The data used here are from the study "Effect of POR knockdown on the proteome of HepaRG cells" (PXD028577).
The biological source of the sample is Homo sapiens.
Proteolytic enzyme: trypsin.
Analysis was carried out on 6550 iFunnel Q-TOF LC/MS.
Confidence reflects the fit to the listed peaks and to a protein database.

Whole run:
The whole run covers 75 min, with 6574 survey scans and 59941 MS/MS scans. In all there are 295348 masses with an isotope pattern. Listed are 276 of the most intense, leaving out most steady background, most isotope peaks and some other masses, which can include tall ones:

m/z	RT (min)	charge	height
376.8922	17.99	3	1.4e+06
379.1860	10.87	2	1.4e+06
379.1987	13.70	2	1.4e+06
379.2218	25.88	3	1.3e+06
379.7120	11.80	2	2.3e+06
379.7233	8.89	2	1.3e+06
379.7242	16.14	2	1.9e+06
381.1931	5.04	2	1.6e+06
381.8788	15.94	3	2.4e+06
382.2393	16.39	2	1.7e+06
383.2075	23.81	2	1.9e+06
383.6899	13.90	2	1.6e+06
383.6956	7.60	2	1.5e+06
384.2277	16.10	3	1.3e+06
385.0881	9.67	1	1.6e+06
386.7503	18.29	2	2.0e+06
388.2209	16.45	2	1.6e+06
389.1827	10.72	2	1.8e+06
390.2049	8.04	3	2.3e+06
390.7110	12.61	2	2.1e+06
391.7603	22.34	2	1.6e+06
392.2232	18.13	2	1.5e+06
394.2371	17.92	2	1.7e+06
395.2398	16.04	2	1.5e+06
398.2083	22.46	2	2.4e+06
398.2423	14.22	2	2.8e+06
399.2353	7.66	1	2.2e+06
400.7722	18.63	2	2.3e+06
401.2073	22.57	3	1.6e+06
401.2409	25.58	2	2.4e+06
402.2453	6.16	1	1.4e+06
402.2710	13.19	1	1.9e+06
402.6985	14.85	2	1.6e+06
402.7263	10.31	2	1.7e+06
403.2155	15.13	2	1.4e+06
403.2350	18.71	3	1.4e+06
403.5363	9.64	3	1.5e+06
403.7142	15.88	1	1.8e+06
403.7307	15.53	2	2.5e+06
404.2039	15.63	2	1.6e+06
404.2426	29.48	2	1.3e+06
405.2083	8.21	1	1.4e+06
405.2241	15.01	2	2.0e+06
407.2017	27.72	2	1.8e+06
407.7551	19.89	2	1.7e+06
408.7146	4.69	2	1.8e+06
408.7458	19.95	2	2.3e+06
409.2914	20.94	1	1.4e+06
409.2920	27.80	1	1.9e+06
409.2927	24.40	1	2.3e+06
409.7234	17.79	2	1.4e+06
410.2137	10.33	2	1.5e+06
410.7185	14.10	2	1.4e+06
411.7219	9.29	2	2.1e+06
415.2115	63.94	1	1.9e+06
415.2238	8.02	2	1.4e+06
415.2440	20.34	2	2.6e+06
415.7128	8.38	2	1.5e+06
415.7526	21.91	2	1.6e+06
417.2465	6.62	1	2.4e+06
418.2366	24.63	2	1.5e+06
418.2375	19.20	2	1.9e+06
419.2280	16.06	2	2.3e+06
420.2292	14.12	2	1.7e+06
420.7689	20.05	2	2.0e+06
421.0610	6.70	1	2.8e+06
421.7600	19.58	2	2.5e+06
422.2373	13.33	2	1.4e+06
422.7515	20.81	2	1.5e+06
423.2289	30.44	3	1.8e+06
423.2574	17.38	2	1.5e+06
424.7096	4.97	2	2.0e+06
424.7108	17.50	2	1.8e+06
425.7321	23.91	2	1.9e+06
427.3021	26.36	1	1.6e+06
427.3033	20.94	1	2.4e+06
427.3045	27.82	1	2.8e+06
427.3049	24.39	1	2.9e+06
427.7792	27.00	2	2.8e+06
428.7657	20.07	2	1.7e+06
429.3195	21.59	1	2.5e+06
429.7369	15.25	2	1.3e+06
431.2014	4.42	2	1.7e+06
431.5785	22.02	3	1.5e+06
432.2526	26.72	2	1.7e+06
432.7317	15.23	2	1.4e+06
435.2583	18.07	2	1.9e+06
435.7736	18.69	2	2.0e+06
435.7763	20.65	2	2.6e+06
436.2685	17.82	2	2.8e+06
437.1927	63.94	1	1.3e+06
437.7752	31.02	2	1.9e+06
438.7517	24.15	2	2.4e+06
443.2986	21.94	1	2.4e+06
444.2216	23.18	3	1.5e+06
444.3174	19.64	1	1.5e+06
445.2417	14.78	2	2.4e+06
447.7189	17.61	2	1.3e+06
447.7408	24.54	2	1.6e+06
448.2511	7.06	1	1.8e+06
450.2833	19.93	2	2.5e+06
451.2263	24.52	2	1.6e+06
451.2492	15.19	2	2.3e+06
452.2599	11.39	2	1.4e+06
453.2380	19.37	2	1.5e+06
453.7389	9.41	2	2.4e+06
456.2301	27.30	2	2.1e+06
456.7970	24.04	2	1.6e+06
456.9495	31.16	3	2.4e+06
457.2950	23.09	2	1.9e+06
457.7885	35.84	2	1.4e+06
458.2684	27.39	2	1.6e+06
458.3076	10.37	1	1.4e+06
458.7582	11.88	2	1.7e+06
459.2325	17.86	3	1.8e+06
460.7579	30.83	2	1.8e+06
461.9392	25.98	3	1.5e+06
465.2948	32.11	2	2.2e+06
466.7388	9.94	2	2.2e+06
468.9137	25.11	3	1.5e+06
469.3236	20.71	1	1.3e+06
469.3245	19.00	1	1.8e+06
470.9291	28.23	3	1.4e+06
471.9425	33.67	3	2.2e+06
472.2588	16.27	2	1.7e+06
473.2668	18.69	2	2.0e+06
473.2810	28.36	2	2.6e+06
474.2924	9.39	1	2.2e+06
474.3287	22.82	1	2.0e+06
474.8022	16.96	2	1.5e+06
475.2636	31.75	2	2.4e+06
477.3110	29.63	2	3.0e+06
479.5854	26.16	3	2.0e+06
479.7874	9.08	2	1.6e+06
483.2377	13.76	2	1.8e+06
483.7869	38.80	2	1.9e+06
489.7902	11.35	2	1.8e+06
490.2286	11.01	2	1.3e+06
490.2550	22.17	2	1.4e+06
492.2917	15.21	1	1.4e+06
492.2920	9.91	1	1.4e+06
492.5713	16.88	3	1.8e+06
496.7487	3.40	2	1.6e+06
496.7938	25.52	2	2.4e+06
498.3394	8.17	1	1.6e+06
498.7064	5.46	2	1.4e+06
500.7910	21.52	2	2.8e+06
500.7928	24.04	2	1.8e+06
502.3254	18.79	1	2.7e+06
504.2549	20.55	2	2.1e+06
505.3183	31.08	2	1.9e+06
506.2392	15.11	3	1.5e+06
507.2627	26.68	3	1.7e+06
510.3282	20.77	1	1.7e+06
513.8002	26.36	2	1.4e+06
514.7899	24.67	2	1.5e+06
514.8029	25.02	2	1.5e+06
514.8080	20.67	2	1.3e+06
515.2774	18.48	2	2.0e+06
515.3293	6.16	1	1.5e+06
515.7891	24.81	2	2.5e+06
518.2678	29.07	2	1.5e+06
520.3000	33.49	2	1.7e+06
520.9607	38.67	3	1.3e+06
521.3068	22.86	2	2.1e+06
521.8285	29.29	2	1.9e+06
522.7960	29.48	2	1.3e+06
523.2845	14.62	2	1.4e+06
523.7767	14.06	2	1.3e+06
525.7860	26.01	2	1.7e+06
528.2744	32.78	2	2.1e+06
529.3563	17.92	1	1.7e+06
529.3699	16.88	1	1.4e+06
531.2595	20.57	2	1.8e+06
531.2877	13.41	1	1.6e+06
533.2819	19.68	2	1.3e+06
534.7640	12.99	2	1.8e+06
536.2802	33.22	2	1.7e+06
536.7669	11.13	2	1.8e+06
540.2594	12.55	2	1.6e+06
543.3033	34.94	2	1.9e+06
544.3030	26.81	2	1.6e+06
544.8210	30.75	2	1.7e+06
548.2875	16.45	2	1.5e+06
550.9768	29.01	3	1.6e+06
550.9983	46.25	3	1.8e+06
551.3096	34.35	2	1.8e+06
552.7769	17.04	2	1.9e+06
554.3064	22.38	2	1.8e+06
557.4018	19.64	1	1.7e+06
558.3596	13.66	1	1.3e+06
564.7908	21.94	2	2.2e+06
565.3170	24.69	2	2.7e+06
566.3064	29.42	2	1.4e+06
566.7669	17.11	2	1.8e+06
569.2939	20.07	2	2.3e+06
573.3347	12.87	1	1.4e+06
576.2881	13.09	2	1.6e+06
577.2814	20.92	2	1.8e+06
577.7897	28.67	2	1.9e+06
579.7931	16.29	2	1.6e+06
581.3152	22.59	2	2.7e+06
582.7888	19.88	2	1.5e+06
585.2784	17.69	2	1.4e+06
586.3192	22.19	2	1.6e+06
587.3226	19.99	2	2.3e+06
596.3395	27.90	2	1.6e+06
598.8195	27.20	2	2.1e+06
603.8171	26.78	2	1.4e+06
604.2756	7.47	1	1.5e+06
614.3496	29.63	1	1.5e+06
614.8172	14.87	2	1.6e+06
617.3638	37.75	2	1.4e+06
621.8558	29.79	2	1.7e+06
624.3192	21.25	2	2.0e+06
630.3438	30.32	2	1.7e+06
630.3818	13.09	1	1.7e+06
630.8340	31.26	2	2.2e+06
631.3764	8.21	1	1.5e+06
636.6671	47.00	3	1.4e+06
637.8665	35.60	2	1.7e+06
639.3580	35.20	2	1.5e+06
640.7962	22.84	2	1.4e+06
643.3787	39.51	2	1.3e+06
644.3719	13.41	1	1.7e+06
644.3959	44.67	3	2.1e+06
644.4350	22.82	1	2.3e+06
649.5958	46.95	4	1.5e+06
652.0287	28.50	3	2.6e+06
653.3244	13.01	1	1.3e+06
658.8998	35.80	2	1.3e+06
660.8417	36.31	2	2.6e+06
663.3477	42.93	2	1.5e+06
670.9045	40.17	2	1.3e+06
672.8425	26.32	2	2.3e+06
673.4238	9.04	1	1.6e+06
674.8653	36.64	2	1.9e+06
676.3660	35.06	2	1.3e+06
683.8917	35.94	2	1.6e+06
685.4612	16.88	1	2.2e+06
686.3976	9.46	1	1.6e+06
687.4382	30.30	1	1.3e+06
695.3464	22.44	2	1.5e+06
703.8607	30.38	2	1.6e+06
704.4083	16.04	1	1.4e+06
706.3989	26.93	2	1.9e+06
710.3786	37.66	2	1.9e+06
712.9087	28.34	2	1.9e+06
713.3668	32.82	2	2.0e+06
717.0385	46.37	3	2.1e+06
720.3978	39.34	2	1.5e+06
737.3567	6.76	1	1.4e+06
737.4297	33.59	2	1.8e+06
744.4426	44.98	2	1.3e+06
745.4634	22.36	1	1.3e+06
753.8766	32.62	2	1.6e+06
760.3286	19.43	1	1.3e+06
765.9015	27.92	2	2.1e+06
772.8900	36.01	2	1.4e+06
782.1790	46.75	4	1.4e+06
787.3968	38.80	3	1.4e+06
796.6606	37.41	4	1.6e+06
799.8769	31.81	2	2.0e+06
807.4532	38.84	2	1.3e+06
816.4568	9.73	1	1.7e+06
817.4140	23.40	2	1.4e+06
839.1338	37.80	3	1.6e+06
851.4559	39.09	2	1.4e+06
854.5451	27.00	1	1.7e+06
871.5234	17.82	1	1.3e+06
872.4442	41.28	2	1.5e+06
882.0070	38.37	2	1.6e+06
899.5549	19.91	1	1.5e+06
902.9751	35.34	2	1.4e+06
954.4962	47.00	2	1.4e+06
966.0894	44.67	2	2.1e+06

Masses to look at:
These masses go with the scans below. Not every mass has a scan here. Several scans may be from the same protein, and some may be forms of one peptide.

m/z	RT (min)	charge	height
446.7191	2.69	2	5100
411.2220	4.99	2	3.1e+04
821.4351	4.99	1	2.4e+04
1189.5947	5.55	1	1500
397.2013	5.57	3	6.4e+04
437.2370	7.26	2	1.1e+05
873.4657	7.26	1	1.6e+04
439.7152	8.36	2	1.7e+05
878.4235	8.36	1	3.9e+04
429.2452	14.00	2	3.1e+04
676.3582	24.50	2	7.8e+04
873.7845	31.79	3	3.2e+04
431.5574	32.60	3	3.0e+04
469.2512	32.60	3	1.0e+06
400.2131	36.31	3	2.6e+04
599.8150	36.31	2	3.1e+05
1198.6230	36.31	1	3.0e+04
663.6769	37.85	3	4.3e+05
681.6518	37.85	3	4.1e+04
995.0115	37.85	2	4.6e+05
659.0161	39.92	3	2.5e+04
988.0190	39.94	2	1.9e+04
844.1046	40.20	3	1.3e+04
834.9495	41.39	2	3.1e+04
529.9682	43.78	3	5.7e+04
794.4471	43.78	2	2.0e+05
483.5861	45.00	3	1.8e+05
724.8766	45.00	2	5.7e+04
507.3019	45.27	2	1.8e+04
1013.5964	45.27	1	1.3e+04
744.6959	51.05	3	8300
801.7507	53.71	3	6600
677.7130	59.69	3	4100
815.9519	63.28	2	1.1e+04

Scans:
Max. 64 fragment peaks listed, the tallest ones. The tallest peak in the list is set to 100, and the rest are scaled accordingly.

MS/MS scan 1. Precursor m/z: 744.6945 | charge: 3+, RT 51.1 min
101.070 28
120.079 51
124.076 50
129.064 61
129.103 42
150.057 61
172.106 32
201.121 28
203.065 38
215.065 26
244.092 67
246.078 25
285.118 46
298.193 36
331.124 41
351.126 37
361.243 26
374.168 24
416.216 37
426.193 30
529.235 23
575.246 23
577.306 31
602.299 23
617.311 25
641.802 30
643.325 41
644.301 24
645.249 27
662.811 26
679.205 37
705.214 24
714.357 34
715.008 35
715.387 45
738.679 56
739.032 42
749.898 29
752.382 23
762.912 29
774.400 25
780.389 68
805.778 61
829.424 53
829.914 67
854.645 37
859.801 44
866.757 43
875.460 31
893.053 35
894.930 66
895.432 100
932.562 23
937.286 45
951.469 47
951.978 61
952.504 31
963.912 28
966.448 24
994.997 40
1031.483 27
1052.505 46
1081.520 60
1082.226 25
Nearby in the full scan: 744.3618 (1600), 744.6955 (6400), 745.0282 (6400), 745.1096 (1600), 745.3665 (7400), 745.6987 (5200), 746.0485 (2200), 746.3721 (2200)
Ion assignments:
mz,ion
895.432,y13²⁺ iso1
244.092,b3
894.930,y13²⁺
951.978,y14²⁺ iso1
129.064,b2
738.679,p-H2O³⁺
829.424,y12²⁺
951.469,y14²⁺
1052.505,y16²⁺
739.032,p-NH3³⁺
331.124,b4
994.997,y15²⁺
714.357,y10²⁺
426.193,b5-H2O
101.070,a2
966.448,y6-H2O
575.246,b6
Ranking:
#1 AGDSLMVMIAMKMEHTIK(bio)	20%
#2 AGDSLMVMIAMK(bio)MEHTIK	10%
#3 anything else	70%
Same sequence; the site is what is uncertain.
From: Methylcrotonoyl-CoA carboxylase subunit alpha, mitochondrial (MCCC1, Q96RQ3), if the peptide is right

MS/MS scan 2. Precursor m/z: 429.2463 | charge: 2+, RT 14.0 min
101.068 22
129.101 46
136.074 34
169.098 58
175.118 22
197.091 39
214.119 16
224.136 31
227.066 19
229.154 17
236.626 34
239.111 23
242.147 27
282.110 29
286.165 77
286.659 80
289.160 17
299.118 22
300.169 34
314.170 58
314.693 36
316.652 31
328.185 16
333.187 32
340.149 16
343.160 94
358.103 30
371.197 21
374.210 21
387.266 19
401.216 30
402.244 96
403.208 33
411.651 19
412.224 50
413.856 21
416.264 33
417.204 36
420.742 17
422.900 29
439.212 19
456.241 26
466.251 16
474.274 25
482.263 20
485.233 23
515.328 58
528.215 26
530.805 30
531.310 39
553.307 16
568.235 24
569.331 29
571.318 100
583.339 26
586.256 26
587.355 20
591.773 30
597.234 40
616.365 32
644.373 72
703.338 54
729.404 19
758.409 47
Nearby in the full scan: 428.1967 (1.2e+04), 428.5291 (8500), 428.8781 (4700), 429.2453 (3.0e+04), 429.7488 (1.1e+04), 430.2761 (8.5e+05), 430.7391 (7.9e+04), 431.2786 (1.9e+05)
Ion assignments:
mz,ion
402.244,y3
343.160,b3
644.373,y5
515.328,y4
758.409,y6
197.091,b2-NH3
569.331,b5
456.241,b4
175.118,y1
371.197,y6-NH3²⁺
439.212,b4-NH3
289.160,y2
214.119,b2
Ranking:
#1 VNEILNR	99%
From: Coiled-coil domain-containing protein 25 (CCDC25, Q86WR0)

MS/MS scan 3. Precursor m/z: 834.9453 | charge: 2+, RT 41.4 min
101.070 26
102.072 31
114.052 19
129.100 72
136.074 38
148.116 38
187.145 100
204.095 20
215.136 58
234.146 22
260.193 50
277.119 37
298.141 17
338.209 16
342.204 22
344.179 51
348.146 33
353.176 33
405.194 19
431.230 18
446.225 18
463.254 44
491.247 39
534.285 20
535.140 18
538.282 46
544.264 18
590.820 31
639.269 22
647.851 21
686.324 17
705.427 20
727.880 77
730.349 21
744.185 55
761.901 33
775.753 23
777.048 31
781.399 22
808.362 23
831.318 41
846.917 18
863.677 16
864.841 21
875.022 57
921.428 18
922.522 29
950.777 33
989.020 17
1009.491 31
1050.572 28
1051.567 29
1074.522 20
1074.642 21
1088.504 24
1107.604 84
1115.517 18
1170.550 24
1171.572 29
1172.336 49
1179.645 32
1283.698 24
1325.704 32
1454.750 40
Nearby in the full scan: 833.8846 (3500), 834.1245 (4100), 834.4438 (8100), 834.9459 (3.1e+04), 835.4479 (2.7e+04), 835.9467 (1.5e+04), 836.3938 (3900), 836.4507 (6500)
Ion assignments:
mz,ion
187.145,a2
1107.604,y10
727.880,y13²⁺
129.100,y1-H2O
215.136,b2
344.179,b3
260.193,y2
463.254,a4
1454.750,y13
491.247,b4
136.074,imm Y
1325.704,y12
1051.567,y9 iso1
922.522,y8
1050.572,y9
101.070,imm Q
730.349,b7-NH3
544.264,b5-H2O
1115.517,b11-H2O
Ranking:
#1 TLEFAGQDLSAYLLK	99%
From: Actin-like protein 8 (ACTL8, Q9H568)

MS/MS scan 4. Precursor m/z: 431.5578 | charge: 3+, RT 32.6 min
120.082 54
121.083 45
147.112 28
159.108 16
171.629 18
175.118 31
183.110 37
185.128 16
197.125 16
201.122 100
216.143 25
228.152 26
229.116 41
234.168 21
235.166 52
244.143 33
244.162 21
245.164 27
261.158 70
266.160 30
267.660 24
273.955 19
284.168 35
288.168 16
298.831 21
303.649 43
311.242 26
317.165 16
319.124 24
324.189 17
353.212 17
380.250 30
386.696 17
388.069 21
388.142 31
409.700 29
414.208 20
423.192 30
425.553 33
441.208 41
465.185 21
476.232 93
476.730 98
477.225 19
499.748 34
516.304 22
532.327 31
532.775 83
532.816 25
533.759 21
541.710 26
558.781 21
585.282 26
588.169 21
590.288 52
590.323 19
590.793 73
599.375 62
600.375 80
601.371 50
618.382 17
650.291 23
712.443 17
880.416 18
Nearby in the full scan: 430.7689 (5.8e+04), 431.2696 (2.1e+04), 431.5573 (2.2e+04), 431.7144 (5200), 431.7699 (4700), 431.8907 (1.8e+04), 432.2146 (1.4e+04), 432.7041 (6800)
Ion assignments:
mz,ion
201.122,a2
476.730,y7²⁺ iso1
476.232,y7²⁺
532.775,y8²⁺
590.793,y9²⁺ iso1
590.288,y9²⁺
229.116,b2
284.168,y2
425.553,p-H2O³⁺
266.160,y2-H2O
147.112,y1
267.660,y4²⁺
516.304,y4-H2O
880.416,y6
324.189,b3-H2O
Ranking:
#1 LDIAC(cam)WIHHK	99%
From: Cathepsin D (CTSD, P07339)

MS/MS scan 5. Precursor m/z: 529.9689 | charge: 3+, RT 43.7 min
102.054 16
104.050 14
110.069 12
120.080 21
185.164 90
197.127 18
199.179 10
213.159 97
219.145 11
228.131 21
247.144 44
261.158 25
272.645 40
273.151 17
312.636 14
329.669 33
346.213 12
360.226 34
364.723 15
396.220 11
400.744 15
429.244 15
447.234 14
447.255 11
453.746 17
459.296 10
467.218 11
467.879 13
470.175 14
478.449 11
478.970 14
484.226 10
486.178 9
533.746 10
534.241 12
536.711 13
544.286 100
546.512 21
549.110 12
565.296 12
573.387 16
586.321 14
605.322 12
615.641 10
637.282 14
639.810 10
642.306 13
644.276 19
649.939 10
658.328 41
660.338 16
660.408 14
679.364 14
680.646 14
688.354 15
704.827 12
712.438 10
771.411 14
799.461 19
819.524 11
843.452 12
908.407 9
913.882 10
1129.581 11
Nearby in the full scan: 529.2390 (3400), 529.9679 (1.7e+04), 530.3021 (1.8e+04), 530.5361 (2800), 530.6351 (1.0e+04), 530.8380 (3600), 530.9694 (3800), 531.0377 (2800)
Ion assignments:
mz,ion
544.286,y4
213.159,b2
185.164,a2
247.144,internal-VF
658.328,y5
272.645,y4²⁺
360.226,b3
329.669,y5²⁺
261.158,y2
120.080,imm F
228.131,internal-LN
799.461,b8-H2O
447.234,y3
679.364,y12-H2O²⁺
771.411,y6
346.213,internal-VFV
565.296,y10²⁺
396.220,internal-ALNP
447.255,internal-FVLS
1129.581,y10
459.296,b4
Ranking:
#1 IVFVLSSALNPWNK	99%
From: 4-hydroxyphenylpyruvate dioxygenase (HPD, P32754)

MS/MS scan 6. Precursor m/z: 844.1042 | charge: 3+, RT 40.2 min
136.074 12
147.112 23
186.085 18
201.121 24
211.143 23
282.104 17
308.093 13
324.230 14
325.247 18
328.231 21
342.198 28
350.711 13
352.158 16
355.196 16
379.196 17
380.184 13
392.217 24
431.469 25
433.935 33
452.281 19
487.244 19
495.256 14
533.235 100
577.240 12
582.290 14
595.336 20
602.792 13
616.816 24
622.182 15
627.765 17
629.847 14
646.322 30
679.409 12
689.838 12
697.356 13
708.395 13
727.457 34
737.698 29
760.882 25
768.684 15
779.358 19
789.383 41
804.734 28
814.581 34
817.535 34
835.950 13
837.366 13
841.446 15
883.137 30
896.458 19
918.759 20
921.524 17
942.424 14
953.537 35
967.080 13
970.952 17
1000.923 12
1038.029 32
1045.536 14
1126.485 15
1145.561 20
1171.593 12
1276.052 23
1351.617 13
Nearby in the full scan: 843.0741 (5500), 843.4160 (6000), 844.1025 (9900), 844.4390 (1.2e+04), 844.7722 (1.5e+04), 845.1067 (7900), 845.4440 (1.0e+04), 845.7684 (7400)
Ion assignments:
mz,ion
533.235,y4
789.383,y13²⁺
953.537,b9
646.322,y5
392.217,b7²⁺
147.112,y1
452.281,internal-PLIQ
355.196,b6-NH3²⁺
1126.485,y9
708.395,b6-H2O
136.074,imm Y
Ranking:
#1 (carb)-ELQKAIGAVPLIQGEYMIPC(cam)EK	20%
#2 ELQK(carb)AIGAVPLIQGEYMIPC(cam)EK	15%
#3 anything else	65%
Same sequence; the site is what is uncertain.
From: Cathepsin D (CTSD, P07339), if the peptide is right

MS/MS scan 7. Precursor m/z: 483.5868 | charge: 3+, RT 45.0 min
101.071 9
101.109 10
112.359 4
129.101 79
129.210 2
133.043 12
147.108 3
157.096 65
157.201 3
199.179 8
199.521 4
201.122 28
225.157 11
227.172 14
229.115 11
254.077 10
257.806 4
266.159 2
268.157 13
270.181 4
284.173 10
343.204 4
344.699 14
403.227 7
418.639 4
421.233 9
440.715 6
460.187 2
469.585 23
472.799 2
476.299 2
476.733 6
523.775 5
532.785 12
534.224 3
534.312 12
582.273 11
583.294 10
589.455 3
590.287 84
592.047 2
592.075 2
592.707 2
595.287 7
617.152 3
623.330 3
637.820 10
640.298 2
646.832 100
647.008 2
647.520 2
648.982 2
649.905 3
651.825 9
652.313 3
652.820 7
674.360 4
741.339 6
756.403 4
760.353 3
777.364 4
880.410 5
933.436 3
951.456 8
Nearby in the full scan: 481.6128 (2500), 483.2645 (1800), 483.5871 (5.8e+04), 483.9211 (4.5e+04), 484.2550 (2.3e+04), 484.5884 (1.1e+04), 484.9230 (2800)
Against scan 4, the neutral mass is about 156.09 Da heavier. Shared peaks include scan 4's y2, y6, y8²⁺ and y9²⁺.
Ion assignments:
mz,ion
646.832,y10²⁺
590.287,y9²⁺
129.101,a1
157.096,b1
534.312,y4
133.043,imm C(cam)
532.785,y8²⁺
637.820,y10-H2O²⁺
284.173,y2
583.294,b9²⁺
421.233,y3
651.825,b10²⁺
951.456,y7
440.715,y6²⁺
880.410,y6
270.181,b2
266.159,y2-H2O
460.187,internal-DIAC(cam)
Ranking:
#1 (carb)-LLDIAC(cam)WIHHK	85%
#2 anything else	15%
From: Cathepsin D (CTSD, P07339)

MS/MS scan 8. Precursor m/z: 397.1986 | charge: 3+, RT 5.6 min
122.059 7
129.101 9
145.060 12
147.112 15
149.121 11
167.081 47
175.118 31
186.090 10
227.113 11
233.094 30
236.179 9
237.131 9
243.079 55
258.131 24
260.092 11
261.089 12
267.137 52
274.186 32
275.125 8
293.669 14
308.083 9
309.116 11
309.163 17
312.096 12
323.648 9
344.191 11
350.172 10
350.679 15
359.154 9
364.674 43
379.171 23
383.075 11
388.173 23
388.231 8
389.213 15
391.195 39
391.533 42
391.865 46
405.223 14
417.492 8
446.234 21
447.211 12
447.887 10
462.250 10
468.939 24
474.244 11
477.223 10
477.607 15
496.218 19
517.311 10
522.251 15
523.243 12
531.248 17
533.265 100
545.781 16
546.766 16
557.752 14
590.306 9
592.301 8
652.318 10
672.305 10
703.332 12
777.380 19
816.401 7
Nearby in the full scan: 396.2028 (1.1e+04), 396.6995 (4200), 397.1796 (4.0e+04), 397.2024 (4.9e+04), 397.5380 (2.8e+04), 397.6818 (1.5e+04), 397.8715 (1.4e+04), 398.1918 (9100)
Ion assignments:
mz,ion
391.865,p-NH3³⁺ iso1
364.674,b6²⁺
391.533,p-NH3³⁺
391.195,p-H2O³⁺
522.251,b9²⁺
147.112,y1
344.191,y6²⁺
462.250,y4
590.306,y5
237.131,b2
129.101,y1-H2O
816.401,y7
Ranking:
#1 VHHEPQLSDK	90%
From: Calumenin (CALU, O43852)

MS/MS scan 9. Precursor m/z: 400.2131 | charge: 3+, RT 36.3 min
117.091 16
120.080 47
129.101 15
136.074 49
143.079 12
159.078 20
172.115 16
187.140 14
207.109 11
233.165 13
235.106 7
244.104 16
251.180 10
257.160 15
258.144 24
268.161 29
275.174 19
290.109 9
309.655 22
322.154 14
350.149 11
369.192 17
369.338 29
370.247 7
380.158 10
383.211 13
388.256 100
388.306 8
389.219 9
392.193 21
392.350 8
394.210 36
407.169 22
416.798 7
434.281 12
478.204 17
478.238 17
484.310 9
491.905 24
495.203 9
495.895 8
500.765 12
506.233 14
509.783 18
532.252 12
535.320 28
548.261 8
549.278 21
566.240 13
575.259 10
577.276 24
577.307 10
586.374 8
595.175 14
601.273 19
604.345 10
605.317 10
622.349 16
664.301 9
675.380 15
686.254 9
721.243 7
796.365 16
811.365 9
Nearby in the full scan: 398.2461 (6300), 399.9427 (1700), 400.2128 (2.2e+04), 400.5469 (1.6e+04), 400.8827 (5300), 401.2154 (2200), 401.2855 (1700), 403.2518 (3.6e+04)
Ion assignments:
mz,ion
388.256,y3
136.074,imm Y
120.080,imm F
394.210,p-H2O³⁺
268.161,y4²⁺
535.320,y4
577.276,b5
258.144,y2-NH3
407.169,b3
549.278,a5
275.174,y2
478.238,a4
622.349,y5
244.104,internal-WG
257.160,y2-H2O
675.380,y6-H2O
129.101,y1-H2O
506.233,b4
322.154,a2
350.149,b2
605.317,y5-NH3
604.345,y5-H2O
664.301,b6
811.365,b7
389.219,internal-FLQ
235.106,internal-SF
Ranking:
#1 YWGVASFLQK	99%
From: Retinol-binding protein 4 (RBP4, P02753)

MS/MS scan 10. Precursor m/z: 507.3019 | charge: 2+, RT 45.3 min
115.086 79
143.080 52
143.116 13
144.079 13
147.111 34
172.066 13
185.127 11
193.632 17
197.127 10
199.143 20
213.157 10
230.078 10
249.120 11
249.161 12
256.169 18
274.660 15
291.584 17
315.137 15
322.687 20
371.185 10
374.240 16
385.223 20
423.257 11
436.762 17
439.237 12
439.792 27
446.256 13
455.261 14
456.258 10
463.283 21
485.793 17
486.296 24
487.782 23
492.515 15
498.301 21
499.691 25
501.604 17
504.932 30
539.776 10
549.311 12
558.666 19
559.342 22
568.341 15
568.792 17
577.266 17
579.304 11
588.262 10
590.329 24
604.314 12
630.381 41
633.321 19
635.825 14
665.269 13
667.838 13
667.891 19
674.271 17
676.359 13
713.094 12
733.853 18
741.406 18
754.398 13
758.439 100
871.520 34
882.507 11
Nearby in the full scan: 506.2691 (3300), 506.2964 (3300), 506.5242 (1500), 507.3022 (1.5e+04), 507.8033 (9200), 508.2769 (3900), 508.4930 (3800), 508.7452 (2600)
Ion assignments:
mz,ion
758.439,y7
115.086,a1
143.080,b1
630.381,y6
871.520,y8
147.111,y1
559.342,y5
498.301,p-H2O²⁺
256.169,b2
741.406,y7-NH3
568.341,b5
455.261,b4
754.398,b7
446.256,y4
Ranking:
#1 (carb)-VLQALEGLK	90%
From: Small ribosomal subunit protein eS19 (RPS19, P39019)

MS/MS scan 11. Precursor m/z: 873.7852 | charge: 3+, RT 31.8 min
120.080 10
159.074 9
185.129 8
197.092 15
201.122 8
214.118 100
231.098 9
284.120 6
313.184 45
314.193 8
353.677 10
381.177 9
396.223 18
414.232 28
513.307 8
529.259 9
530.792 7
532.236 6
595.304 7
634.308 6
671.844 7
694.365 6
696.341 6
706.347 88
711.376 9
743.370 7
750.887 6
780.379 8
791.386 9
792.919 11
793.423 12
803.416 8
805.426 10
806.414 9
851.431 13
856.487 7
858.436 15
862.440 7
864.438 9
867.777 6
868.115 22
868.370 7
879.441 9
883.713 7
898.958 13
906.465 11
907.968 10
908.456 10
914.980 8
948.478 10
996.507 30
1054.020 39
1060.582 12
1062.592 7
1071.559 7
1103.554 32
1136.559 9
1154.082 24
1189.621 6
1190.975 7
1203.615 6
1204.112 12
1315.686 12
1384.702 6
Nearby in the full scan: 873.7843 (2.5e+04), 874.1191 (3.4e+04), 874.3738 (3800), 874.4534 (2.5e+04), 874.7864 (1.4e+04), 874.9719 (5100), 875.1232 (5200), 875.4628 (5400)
Ion assignments:
mz,ion
214.118,b2
706.347,y6
313.184,b3
1054.020,y19²⁺
1103.554,y20²⁺
996.507,y18²⁺
414.232,b4
1154.082,y21²⁺
868.115,p-NH3³⁺
396.223,b4-H2O
197.092,b2-NH3
858.436,y16²⁺
898.958,b17-H2O²⁺
793.423,b15²⁺ iso1
1315.686,b12
1060.582,b9
1204.112,y22²⁺ iso1
792.919,b15²⁺
906.465,y8
805.426,y7
948.478,b18-H2O²⁺
120.080,imm F
353.677,y6²⁺
907.968,b17²⁺
791.386,b7
231.098,internal-TE
1136.559,y10
780.379,y15²⁺
201.122,internal-VT
513.307,b5
914.980,y17²⁺
530.792,b9²⁺
696.341,y13²⁺
867.777,p-H2O³⁺
532.236,internal-PAFSE
1203.615,y22²⁺
Ranking:
#1 VNVTVDYIRPASPATETVPAFSER	99%
From: Staphylococcal nuclease domain-containing protein 1 (SND1, Q7KZF4)

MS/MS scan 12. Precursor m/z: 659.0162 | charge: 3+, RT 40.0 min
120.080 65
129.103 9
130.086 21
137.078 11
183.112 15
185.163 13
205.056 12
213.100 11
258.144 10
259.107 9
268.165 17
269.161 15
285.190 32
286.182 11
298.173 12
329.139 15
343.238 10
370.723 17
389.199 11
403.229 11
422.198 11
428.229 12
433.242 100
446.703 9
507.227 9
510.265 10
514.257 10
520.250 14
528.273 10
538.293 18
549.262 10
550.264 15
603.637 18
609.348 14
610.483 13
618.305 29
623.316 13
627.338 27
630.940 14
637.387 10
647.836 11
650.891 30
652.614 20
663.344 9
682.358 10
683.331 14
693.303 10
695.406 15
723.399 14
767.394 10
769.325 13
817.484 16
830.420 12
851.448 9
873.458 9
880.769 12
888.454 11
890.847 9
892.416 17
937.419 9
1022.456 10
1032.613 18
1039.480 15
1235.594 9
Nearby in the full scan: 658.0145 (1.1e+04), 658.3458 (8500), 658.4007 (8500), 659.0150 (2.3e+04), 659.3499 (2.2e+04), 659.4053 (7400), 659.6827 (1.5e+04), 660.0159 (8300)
Ion assignments:
mz,ion
120.080,imm F
618.305,y10²⁺
627.338,b6
130.086,y1-NH3
892.416,y7
1039.480,y8
550.264,y4
183.112,b2-H2O
723.399,b7-NH3
520.250,y8²⁺
403.229,y3
389.199,y6²⁺
258.144,y2-NH3
1022.456,y8-NH3
528.273,b5
510.265,b5-H2O
446.703,y7²⁺
663.344,y5
129.103,y1-H2O
1235.594,y10
Ranking:
#1 ISVNNVLPVFDNLM(ox)QQK	99%
From: Cathepsin D (CTSD, P07339)

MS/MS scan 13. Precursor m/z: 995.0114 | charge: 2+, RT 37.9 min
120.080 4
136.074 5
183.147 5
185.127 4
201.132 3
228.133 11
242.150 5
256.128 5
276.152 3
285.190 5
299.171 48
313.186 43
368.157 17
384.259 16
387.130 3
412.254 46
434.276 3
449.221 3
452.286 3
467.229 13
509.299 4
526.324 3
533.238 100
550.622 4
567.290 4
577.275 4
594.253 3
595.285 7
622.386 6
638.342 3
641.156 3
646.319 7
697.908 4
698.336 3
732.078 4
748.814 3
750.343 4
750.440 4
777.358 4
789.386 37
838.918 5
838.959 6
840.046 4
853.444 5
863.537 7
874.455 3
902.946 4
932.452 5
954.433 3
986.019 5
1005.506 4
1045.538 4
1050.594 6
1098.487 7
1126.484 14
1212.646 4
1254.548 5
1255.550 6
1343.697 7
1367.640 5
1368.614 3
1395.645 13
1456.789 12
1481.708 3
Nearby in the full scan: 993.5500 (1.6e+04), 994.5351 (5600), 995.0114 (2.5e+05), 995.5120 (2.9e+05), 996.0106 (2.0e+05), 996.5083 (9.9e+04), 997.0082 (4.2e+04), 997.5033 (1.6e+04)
Ion assignments:
mz,ion
533.238,y4
299.171,internal-IQG
412.254,b5
313.186,b4
789.386,y13²⁺
384.259,a5
1126.484,y9
1456.789,b14
228.133,internal-GAV
646.319,y5
863.537,b9
1343.697,b13
1255.550,y10 iso1
622.386,b7
242.150,b3
1367.640,y11
136.074,imm Y
285.190,a4
1254.548,y10
838.918,y14²⁺
986.019,p-H2O²⁺
777.358,y6
902.946,y16²⁺
509.299,b6
185.127,b2
1212.646,b12
387.130,internal-PC(cam)E
874.455,y15²⁺
276.152,y2
452.286,internal-PLIQ
Ranking:
#1 AIGAVPLIQGEYMIPC(cam)EK	99%
From: Cathepsin D (CTSD, P07339)

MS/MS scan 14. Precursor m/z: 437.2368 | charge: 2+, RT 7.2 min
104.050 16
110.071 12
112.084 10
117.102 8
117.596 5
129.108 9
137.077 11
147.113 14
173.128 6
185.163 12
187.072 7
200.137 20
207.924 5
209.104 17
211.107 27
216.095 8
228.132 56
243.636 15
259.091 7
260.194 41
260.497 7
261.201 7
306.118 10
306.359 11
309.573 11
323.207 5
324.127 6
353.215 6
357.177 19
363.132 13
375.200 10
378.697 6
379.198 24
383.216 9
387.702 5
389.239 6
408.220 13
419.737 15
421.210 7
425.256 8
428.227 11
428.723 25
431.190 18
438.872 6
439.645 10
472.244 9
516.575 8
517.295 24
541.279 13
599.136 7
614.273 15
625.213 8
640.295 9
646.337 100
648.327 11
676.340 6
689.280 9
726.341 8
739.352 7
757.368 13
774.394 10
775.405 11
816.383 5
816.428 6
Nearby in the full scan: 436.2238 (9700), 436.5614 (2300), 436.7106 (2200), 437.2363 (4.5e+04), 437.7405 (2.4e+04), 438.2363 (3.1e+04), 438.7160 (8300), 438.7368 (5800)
Ion assignments:
mz,ion
646.337,y5
228.132,b2
260.194,y2
211.107,b2-NH3
428.723,p-NH3²⁺
517.295,y4
200.137,a2
357.177,b3
614.273,b5
147.113,y1
757.368,y6-NH3
428.227,p-H2O²⁺
774.394,y6
378.697,y6-H2O²⁺
389.239,y3
387.702,y6²⁺
Ranking:
#1 VQEQELK	99%
From: MICOS complex subunit MIC60 (IMMT, Q16891)

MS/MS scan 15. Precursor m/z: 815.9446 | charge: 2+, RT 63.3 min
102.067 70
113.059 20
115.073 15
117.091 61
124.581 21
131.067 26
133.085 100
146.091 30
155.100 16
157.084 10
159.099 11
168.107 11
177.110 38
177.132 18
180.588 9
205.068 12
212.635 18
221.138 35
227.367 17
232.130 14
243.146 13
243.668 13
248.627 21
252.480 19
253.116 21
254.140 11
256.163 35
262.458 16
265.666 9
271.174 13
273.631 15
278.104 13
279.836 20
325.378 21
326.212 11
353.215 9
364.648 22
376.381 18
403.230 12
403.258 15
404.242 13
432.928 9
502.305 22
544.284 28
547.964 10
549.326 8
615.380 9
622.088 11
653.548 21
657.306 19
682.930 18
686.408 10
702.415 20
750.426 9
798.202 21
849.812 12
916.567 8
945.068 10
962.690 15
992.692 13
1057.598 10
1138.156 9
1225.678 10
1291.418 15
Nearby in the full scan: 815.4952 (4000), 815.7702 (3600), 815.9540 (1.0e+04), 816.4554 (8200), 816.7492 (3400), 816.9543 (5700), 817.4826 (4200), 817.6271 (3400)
Ion assignments:
mz,ion
256.163,b2
544.284,y4
502.305,b4
702.415,b6
403.230,b3
615.380,b5
Ranking:
#1 (carb)-IVFVLSSALNPWNK	40%
#2 anything else	60%
From: 4-hydroxyphenylpyruvate dioxygenase (HPD, P32754), if the peptide is right

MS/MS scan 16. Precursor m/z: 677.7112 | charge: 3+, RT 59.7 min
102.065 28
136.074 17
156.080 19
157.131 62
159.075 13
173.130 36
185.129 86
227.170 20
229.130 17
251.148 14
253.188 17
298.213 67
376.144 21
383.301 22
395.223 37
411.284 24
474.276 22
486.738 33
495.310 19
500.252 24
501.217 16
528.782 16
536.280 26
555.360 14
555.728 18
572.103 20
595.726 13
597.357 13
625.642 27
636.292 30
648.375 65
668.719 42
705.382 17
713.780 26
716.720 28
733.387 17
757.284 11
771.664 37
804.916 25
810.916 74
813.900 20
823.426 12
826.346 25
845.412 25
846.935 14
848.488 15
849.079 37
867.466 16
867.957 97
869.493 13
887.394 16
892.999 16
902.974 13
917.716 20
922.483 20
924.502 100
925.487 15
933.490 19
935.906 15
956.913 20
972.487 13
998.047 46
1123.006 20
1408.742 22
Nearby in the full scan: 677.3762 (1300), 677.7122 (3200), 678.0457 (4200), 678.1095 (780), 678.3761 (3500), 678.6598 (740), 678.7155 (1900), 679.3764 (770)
Ion assignments:
mz,ion
185.129,b2
810.916,y14²⁺
298.213,b3
648.375,y6
157.131,a2
474.276,y9²⁺
136.074,imm Y
867.466,y15²⁺
848.488,y8
Ranking:
#1 ALLLPDYYLVTVMLSGIK and a sodium ion in place of a proton (+21.982 Da), position not fixed by the fragments	40%
#2 anything else	60%
From: Staphylococcal nuclease domain-containing protein 1 (SND1, Q7KZF4), if the peptide is right

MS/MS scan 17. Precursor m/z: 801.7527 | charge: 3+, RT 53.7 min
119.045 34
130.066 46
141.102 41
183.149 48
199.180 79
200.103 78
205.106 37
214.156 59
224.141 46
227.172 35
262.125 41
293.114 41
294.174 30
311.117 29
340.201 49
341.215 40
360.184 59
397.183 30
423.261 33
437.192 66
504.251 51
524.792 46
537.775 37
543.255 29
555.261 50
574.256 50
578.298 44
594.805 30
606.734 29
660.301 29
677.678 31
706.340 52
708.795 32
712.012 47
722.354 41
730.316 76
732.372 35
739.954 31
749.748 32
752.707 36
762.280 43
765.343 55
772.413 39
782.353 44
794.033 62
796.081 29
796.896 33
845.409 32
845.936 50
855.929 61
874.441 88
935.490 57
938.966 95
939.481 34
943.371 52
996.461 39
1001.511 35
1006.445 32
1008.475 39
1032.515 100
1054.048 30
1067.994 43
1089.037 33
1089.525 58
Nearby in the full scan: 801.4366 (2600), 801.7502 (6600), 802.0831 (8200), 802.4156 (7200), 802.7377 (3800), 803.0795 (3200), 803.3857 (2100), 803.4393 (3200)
Ion assignments:
mz,ion
938.966,y15²⁺
874.441,y14²⁺
199.180,a2
845.936,y13²⁺
555.261,y4
341.215,b3
1001.511,y8
732.372,y11²⁺
227.172,b2
1089.037,y17²⁺
Ranking:
#1 ILNWEGVQYLWSFVLENHR	90%
From: Actin-like protein 8 (ACTL8, Q9H568)

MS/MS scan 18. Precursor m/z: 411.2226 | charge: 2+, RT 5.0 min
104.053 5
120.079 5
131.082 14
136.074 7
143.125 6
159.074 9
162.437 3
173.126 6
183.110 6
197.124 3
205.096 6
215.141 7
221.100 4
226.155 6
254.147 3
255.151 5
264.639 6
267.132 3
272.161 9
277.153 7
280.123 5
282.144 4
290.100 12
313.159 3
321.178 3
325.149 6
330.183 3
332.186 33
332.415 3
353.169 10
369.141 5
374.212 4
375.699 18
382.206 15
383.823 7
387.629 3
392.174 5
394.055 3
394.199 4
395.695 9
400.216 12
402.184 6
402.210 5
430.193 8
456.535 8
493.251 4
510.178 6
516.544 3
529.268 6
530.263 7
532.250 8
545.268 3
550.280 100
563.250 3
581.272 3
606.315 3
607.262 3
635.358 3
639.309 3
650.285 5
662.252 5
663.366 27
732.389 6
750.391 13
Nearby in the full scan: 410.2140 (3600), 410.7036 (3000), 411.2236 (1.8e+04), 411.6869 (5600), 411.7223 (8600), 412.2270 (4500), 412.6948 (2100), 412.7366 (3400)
Ion assignments:
mz,ion
550.280,y6
332.186,y7²⁺
663.366,y7
375.699,y8²⁺
382.206,b5-H2O
131.082,a2
750.391,y8
400.216,b5
272.161,b3
159.074,b2
732.389,y8-H2O
402.210,p-H2O²⁺
493.251,y5
321.178,y3
254.147,b3-H2O
267.132,y6-NH3²⁺
Ranking:
#1 ASIGATSSK	95%
From: Citramalyl-CoA lyase, mitochondrial (CLYBL, Q8N0X4)

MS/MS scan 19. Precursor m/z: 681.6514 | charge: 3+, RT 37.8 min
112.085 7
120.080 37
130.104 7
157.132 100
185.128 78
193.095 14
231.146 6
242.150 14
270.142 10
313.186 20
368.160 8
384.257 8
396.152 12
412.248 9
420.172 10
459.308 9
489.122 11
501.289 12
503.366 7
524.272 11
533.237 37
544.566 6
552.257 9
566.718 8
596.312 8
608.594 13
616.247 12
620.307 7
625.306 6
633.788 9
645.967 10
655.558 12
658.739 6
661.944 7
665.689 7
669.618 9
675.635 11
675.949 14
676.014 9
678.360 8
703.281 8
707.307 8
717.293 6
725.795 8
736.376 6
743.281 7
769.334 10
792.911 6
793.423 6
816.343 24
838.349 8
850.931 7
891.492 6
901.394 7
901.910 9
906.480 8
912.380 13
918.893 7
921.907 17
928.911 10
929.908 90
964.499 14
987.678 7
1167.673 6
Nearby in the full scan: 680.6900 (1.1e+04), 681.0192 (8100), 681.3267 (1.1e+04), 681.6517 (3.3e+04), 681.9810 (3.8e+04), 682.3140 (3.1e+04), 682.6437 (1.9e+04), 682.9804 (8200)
Ion assignments: none
Ranking: no confident match

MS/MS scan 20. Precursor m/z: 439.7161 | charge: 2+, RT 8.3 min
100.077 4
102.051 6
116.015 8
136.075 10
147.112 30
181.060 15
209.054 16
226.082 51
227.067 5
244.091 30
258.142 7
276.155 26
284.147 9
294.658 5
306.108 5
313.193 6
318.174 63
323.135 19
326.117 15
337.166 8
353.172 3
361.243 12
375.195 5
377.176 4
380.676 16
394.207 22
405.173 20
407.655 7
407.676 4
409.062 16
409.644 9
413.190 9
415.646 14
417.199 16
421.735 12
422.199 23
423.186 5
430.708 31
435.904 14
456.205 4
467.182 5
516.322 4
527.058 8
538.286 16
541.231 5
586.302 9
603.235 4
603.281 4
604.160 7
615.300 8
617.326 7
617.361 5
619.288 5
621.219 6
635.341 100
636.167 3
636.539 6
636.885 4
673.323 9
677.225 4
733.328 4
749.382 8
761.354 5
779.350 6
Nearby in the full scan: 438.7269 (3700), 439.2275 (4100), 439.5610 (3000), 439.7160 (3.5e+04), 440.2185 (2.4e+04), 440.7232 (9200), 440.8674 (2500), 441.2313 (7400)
Ion assignments:
mz,ion
635.341,y5
318.174,y5²⁺
226.082,b2-H2O
430.708,p-H2O²⁺
244.091,b2
147.112,y1
276.155,y2
422.199,b4-H2O
323.135,b3-H2O
538.286,y4
136.075,imm Y
749.382,y6
617.326,y5-H2O
258.142,y2-H2O
375.195,y6²⁺
423.186,b4-NH3
227.067,b2-NH3
603.281,b5
Ranking:
#1 ENPVYEK	95%
From: Large ribosomal subunit protein uL18 (RPL5, P46777)

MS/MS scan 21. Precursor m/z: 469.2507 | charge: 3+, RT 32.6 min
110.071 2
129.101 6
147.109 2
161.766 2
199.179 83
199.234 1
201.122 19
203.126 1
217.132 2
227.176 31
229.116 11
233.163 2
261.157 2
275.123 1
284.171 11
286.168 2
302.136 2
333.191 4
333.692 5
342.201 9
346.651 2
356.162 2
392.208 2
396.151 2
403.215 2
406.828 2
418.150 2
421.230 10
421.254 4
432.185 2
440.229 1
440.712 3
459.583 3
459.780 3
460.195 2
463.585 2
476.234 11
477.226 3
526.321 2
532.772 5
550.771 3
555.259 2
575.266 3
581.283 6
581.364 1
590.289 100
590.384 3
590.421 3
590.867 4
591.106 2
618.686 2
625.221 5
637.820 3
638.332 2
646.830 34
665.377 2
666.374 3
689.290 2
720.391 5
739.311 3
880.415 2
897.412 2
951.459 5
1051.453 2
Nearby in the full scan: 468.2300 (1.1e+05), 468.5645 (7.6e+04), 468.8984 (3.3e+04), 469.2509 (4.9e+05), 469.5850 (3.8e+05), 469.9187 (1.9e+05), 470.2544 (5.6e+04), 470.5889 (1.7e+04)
Relative to scan 7, this peptide measures about 43.01 Da lighter. Shared peaks include scan 7's y2, y3, y6, y6²⁺, y7, y8²⁺, y9²⁺ and y10²⁺. Shifted by that mass: scan 7's b2 to 227.176.
Ion assignments:
mz,ion
590.289,y9²⁺
199.179,a2
646.830,y10²⁺
227.176,b2
201.122,internal-LD-CO
284.171,y2
229.116,internal-LD
476.234,y7²⁺
421.230,y3
342.201,b3
129.101,y1-H2O
581.283,y9-H2O²⁺
532.772,y8²⁺
951.459,y7
720.391,y5
637.820,y10-H2O²⁺
440.712,y6²⁺
110.071,imm H
880.415,y6
418.150,internal-AC(cam)W
526.321,b5
275.123,internal-HH
Ranking:
#1 LLDIAC(cam)WIHHK	99%
From: Cathepsin D (CTSD, P07339)

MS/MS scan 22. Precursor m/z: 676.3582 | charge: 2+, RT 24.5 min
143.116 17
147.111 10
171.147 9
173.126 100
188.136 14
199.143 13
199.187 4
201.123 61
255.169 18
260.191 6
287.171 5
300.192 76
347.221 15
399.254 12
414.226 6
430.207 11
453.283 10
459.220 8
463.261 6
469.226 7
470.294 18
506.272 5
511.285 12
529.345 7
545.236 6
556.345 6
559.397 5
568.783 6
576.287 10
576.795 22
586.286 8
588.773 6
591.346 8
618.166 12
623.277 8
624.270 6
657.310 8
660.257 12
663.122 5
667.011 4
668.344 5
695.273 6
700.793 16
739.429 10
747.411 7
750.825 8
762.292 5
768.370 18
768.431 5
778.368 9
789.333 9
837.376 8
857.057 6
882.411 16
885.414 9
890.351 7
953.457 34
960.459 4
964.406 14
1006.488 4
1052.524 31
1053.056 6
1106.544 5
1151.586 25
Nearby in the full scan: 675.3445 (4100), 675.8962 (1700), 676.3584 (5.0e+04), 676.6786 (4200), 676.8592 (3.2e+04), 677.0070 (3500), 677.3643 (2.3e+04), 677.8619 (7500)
Ion assignments:
mz,ion
173.126,a2
300.192,b3
201.123,b2
953.457,y8
1052.524,y9
1151.586,y10
470.294,b5
768.370,y6
882.411,y7
347.221,y3
199.143,internal-VV
399.254,b4
147.111,y1
576.287,y10²⁺
171.147,internal-VV-CO
747.411,b7
260.191,y2
Ranking:
#1 SIVVANYEESIK	99%
From: 4-hydroxyphenylpyruvate dioxygenase (HPD, P32754)

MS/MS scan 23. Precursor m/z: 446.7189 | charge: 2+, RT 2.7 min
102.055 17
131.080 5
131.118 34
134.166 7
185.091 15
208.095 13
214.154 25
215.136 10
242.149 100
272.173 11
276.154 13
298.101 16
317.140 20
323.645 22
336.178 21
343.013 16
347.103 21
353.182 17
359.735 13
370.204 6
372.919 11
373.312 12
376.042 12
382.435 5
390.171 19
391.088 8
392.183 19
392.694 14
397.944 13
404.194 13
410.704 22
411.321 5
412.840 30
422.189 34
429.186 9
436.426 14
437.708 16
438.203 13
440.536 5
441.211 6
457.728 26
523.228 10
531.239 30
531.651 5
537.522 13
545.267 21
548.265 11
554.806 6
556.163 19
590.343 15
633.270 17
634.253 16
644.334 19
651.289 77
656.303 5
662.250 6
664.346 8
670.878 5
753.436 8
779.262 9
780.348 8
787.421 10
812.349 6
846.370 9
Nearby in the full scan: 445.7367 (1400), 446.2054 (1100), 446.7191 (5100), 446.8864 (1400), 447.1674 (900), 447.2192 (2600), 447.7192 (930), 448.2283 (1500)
Ion assignments:
mz,ion
242.149,b2
651.289,y5
422.189,y3
214.154,a2
317.140,y5-H2O²⁺
390.171,y6²⁺
353.182,b3-NH3
633.270,y5-H2O
437.708,p-H2O²⁺
634.253,y5-NH3
438.203,p-NH3²⁺
523.228,y4
370.204,b3
Ranking:
#1 LQQTSC(cam)R	90%
From: Retinoic acid receptor responder protein 2 (RARRES2, Q99969)

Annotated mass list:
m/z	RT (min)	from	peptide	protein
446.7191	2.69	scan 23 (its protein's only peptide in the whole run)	LQQTSC(cam)R	RARRES2 (rests on one peptide)
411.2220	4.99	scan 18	ASIGATSSK	CLYBL
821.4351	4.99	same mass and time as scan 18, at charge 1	ASIGATSSK	CLYBL
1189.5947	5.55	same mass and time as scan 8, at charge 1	VHHEPQLSDK	CALU
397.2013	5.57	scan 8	VHHEPQLSDK	CALU
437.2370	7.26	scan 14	VQEQELK	IMMT
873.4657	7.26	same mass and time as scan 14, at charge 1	VQEQELK	IMMT
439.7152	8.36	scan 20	ENPVYEK	RPL5
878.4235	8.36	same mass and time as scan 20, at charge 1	ENPVYEK	RPL5
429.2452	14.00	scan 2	VNEILNR	CCDC25
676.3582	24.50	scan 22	SIVVANYEESIK	HPD
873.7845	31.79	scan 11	VNVTVDYIRPASPATETVPAFSER	SND1
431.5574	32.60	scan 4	LDIAC(cam)WIHHK	CTSD
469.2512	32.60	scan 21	LLDIAC(cam)WIHHK	CTSD
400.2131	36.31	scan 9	YWGVASFLQK	RBP4
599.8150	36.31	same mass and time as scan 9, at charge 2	YWGVASFLQK	RBP4
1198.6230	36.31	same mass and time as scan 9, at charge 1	YWGVASFLQK	RBP4
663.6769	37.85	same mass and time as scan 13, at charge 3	AIGAVPLIQGEYMIPC(cam)EK	CTSD
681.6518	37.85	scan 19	unassigned	-
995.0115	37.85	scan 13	AIGAVPLIQGEYMIPC(cam)EK	CTSD
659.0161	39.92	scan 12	ISVNNVLPVFDNLM(ox)QQK	CTSD
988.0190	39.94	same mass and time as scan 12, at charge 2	ISVNNVLPVFDNLM(ox)QQK	CTSD
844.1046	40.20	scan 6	(carb)-ELQKAIGAVPLIQGEYMIPC(cam)EK (only a guess)	CTSD, if the peptide is right
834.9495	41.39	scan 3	TLEFAGQDLSAYLLK	ACTL8
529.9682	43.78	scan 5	IVFVLSSALNPWNK	HPD
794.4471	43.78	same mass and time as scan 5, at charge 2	IVFVLSSALNPWNK	HPD
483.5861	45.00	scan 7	(carb)-LLDIAC(cam)WIHHK	CTSD
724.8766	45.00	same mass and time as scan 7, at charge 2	(carb)-LLDIAC(cam)WIHHK	CTSD
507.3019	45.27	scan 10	(carb)-VLQALEGLK	RPS19
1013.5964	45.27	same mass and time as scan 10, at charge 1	(carb)-VLQALEGLK	RPS19
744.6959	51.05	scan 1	AGDSLMVMIAMKMEHTIK(bio) (only a guess)	MCCC1, if the peptide is right
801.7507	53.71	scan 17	ILNWEGVQYLWSFVLENHR	ACTL8
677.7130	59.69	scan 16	ALLLPDYYLVTVMLSGIK and a sodium ion in place of a proton (+21.982 Da), position not fixed by the fragments (only a guess)	SND1, if the peptide is right
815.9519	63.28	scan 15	(carb)-IVFVLSSALNPWNK (only a guess)	HPD, if the peptide is right

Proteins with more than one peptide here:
- Scans 3 and 17: 2 peptides of Actin-like protein 8 (ACTL8, Q9H568). These scans cover residues 72-90 and 172-186 of its 366 residues.
- Scans 4, 7, 12, 13 and 21: 4 peptides of Cathepsin D (CTSD, P07339). These scans cover residues 112-122, 206-222 and 314-331 of its 412 residues. Scan 6 may belong here too.
- Scans 5 and 22: 2 peptides of 4-hydroxyphenylpyruvate dioxygenase (HPD, P32754). These scans cover residues 67-80 and 226-237 of its 393 residues. Scan 15 may belong here too.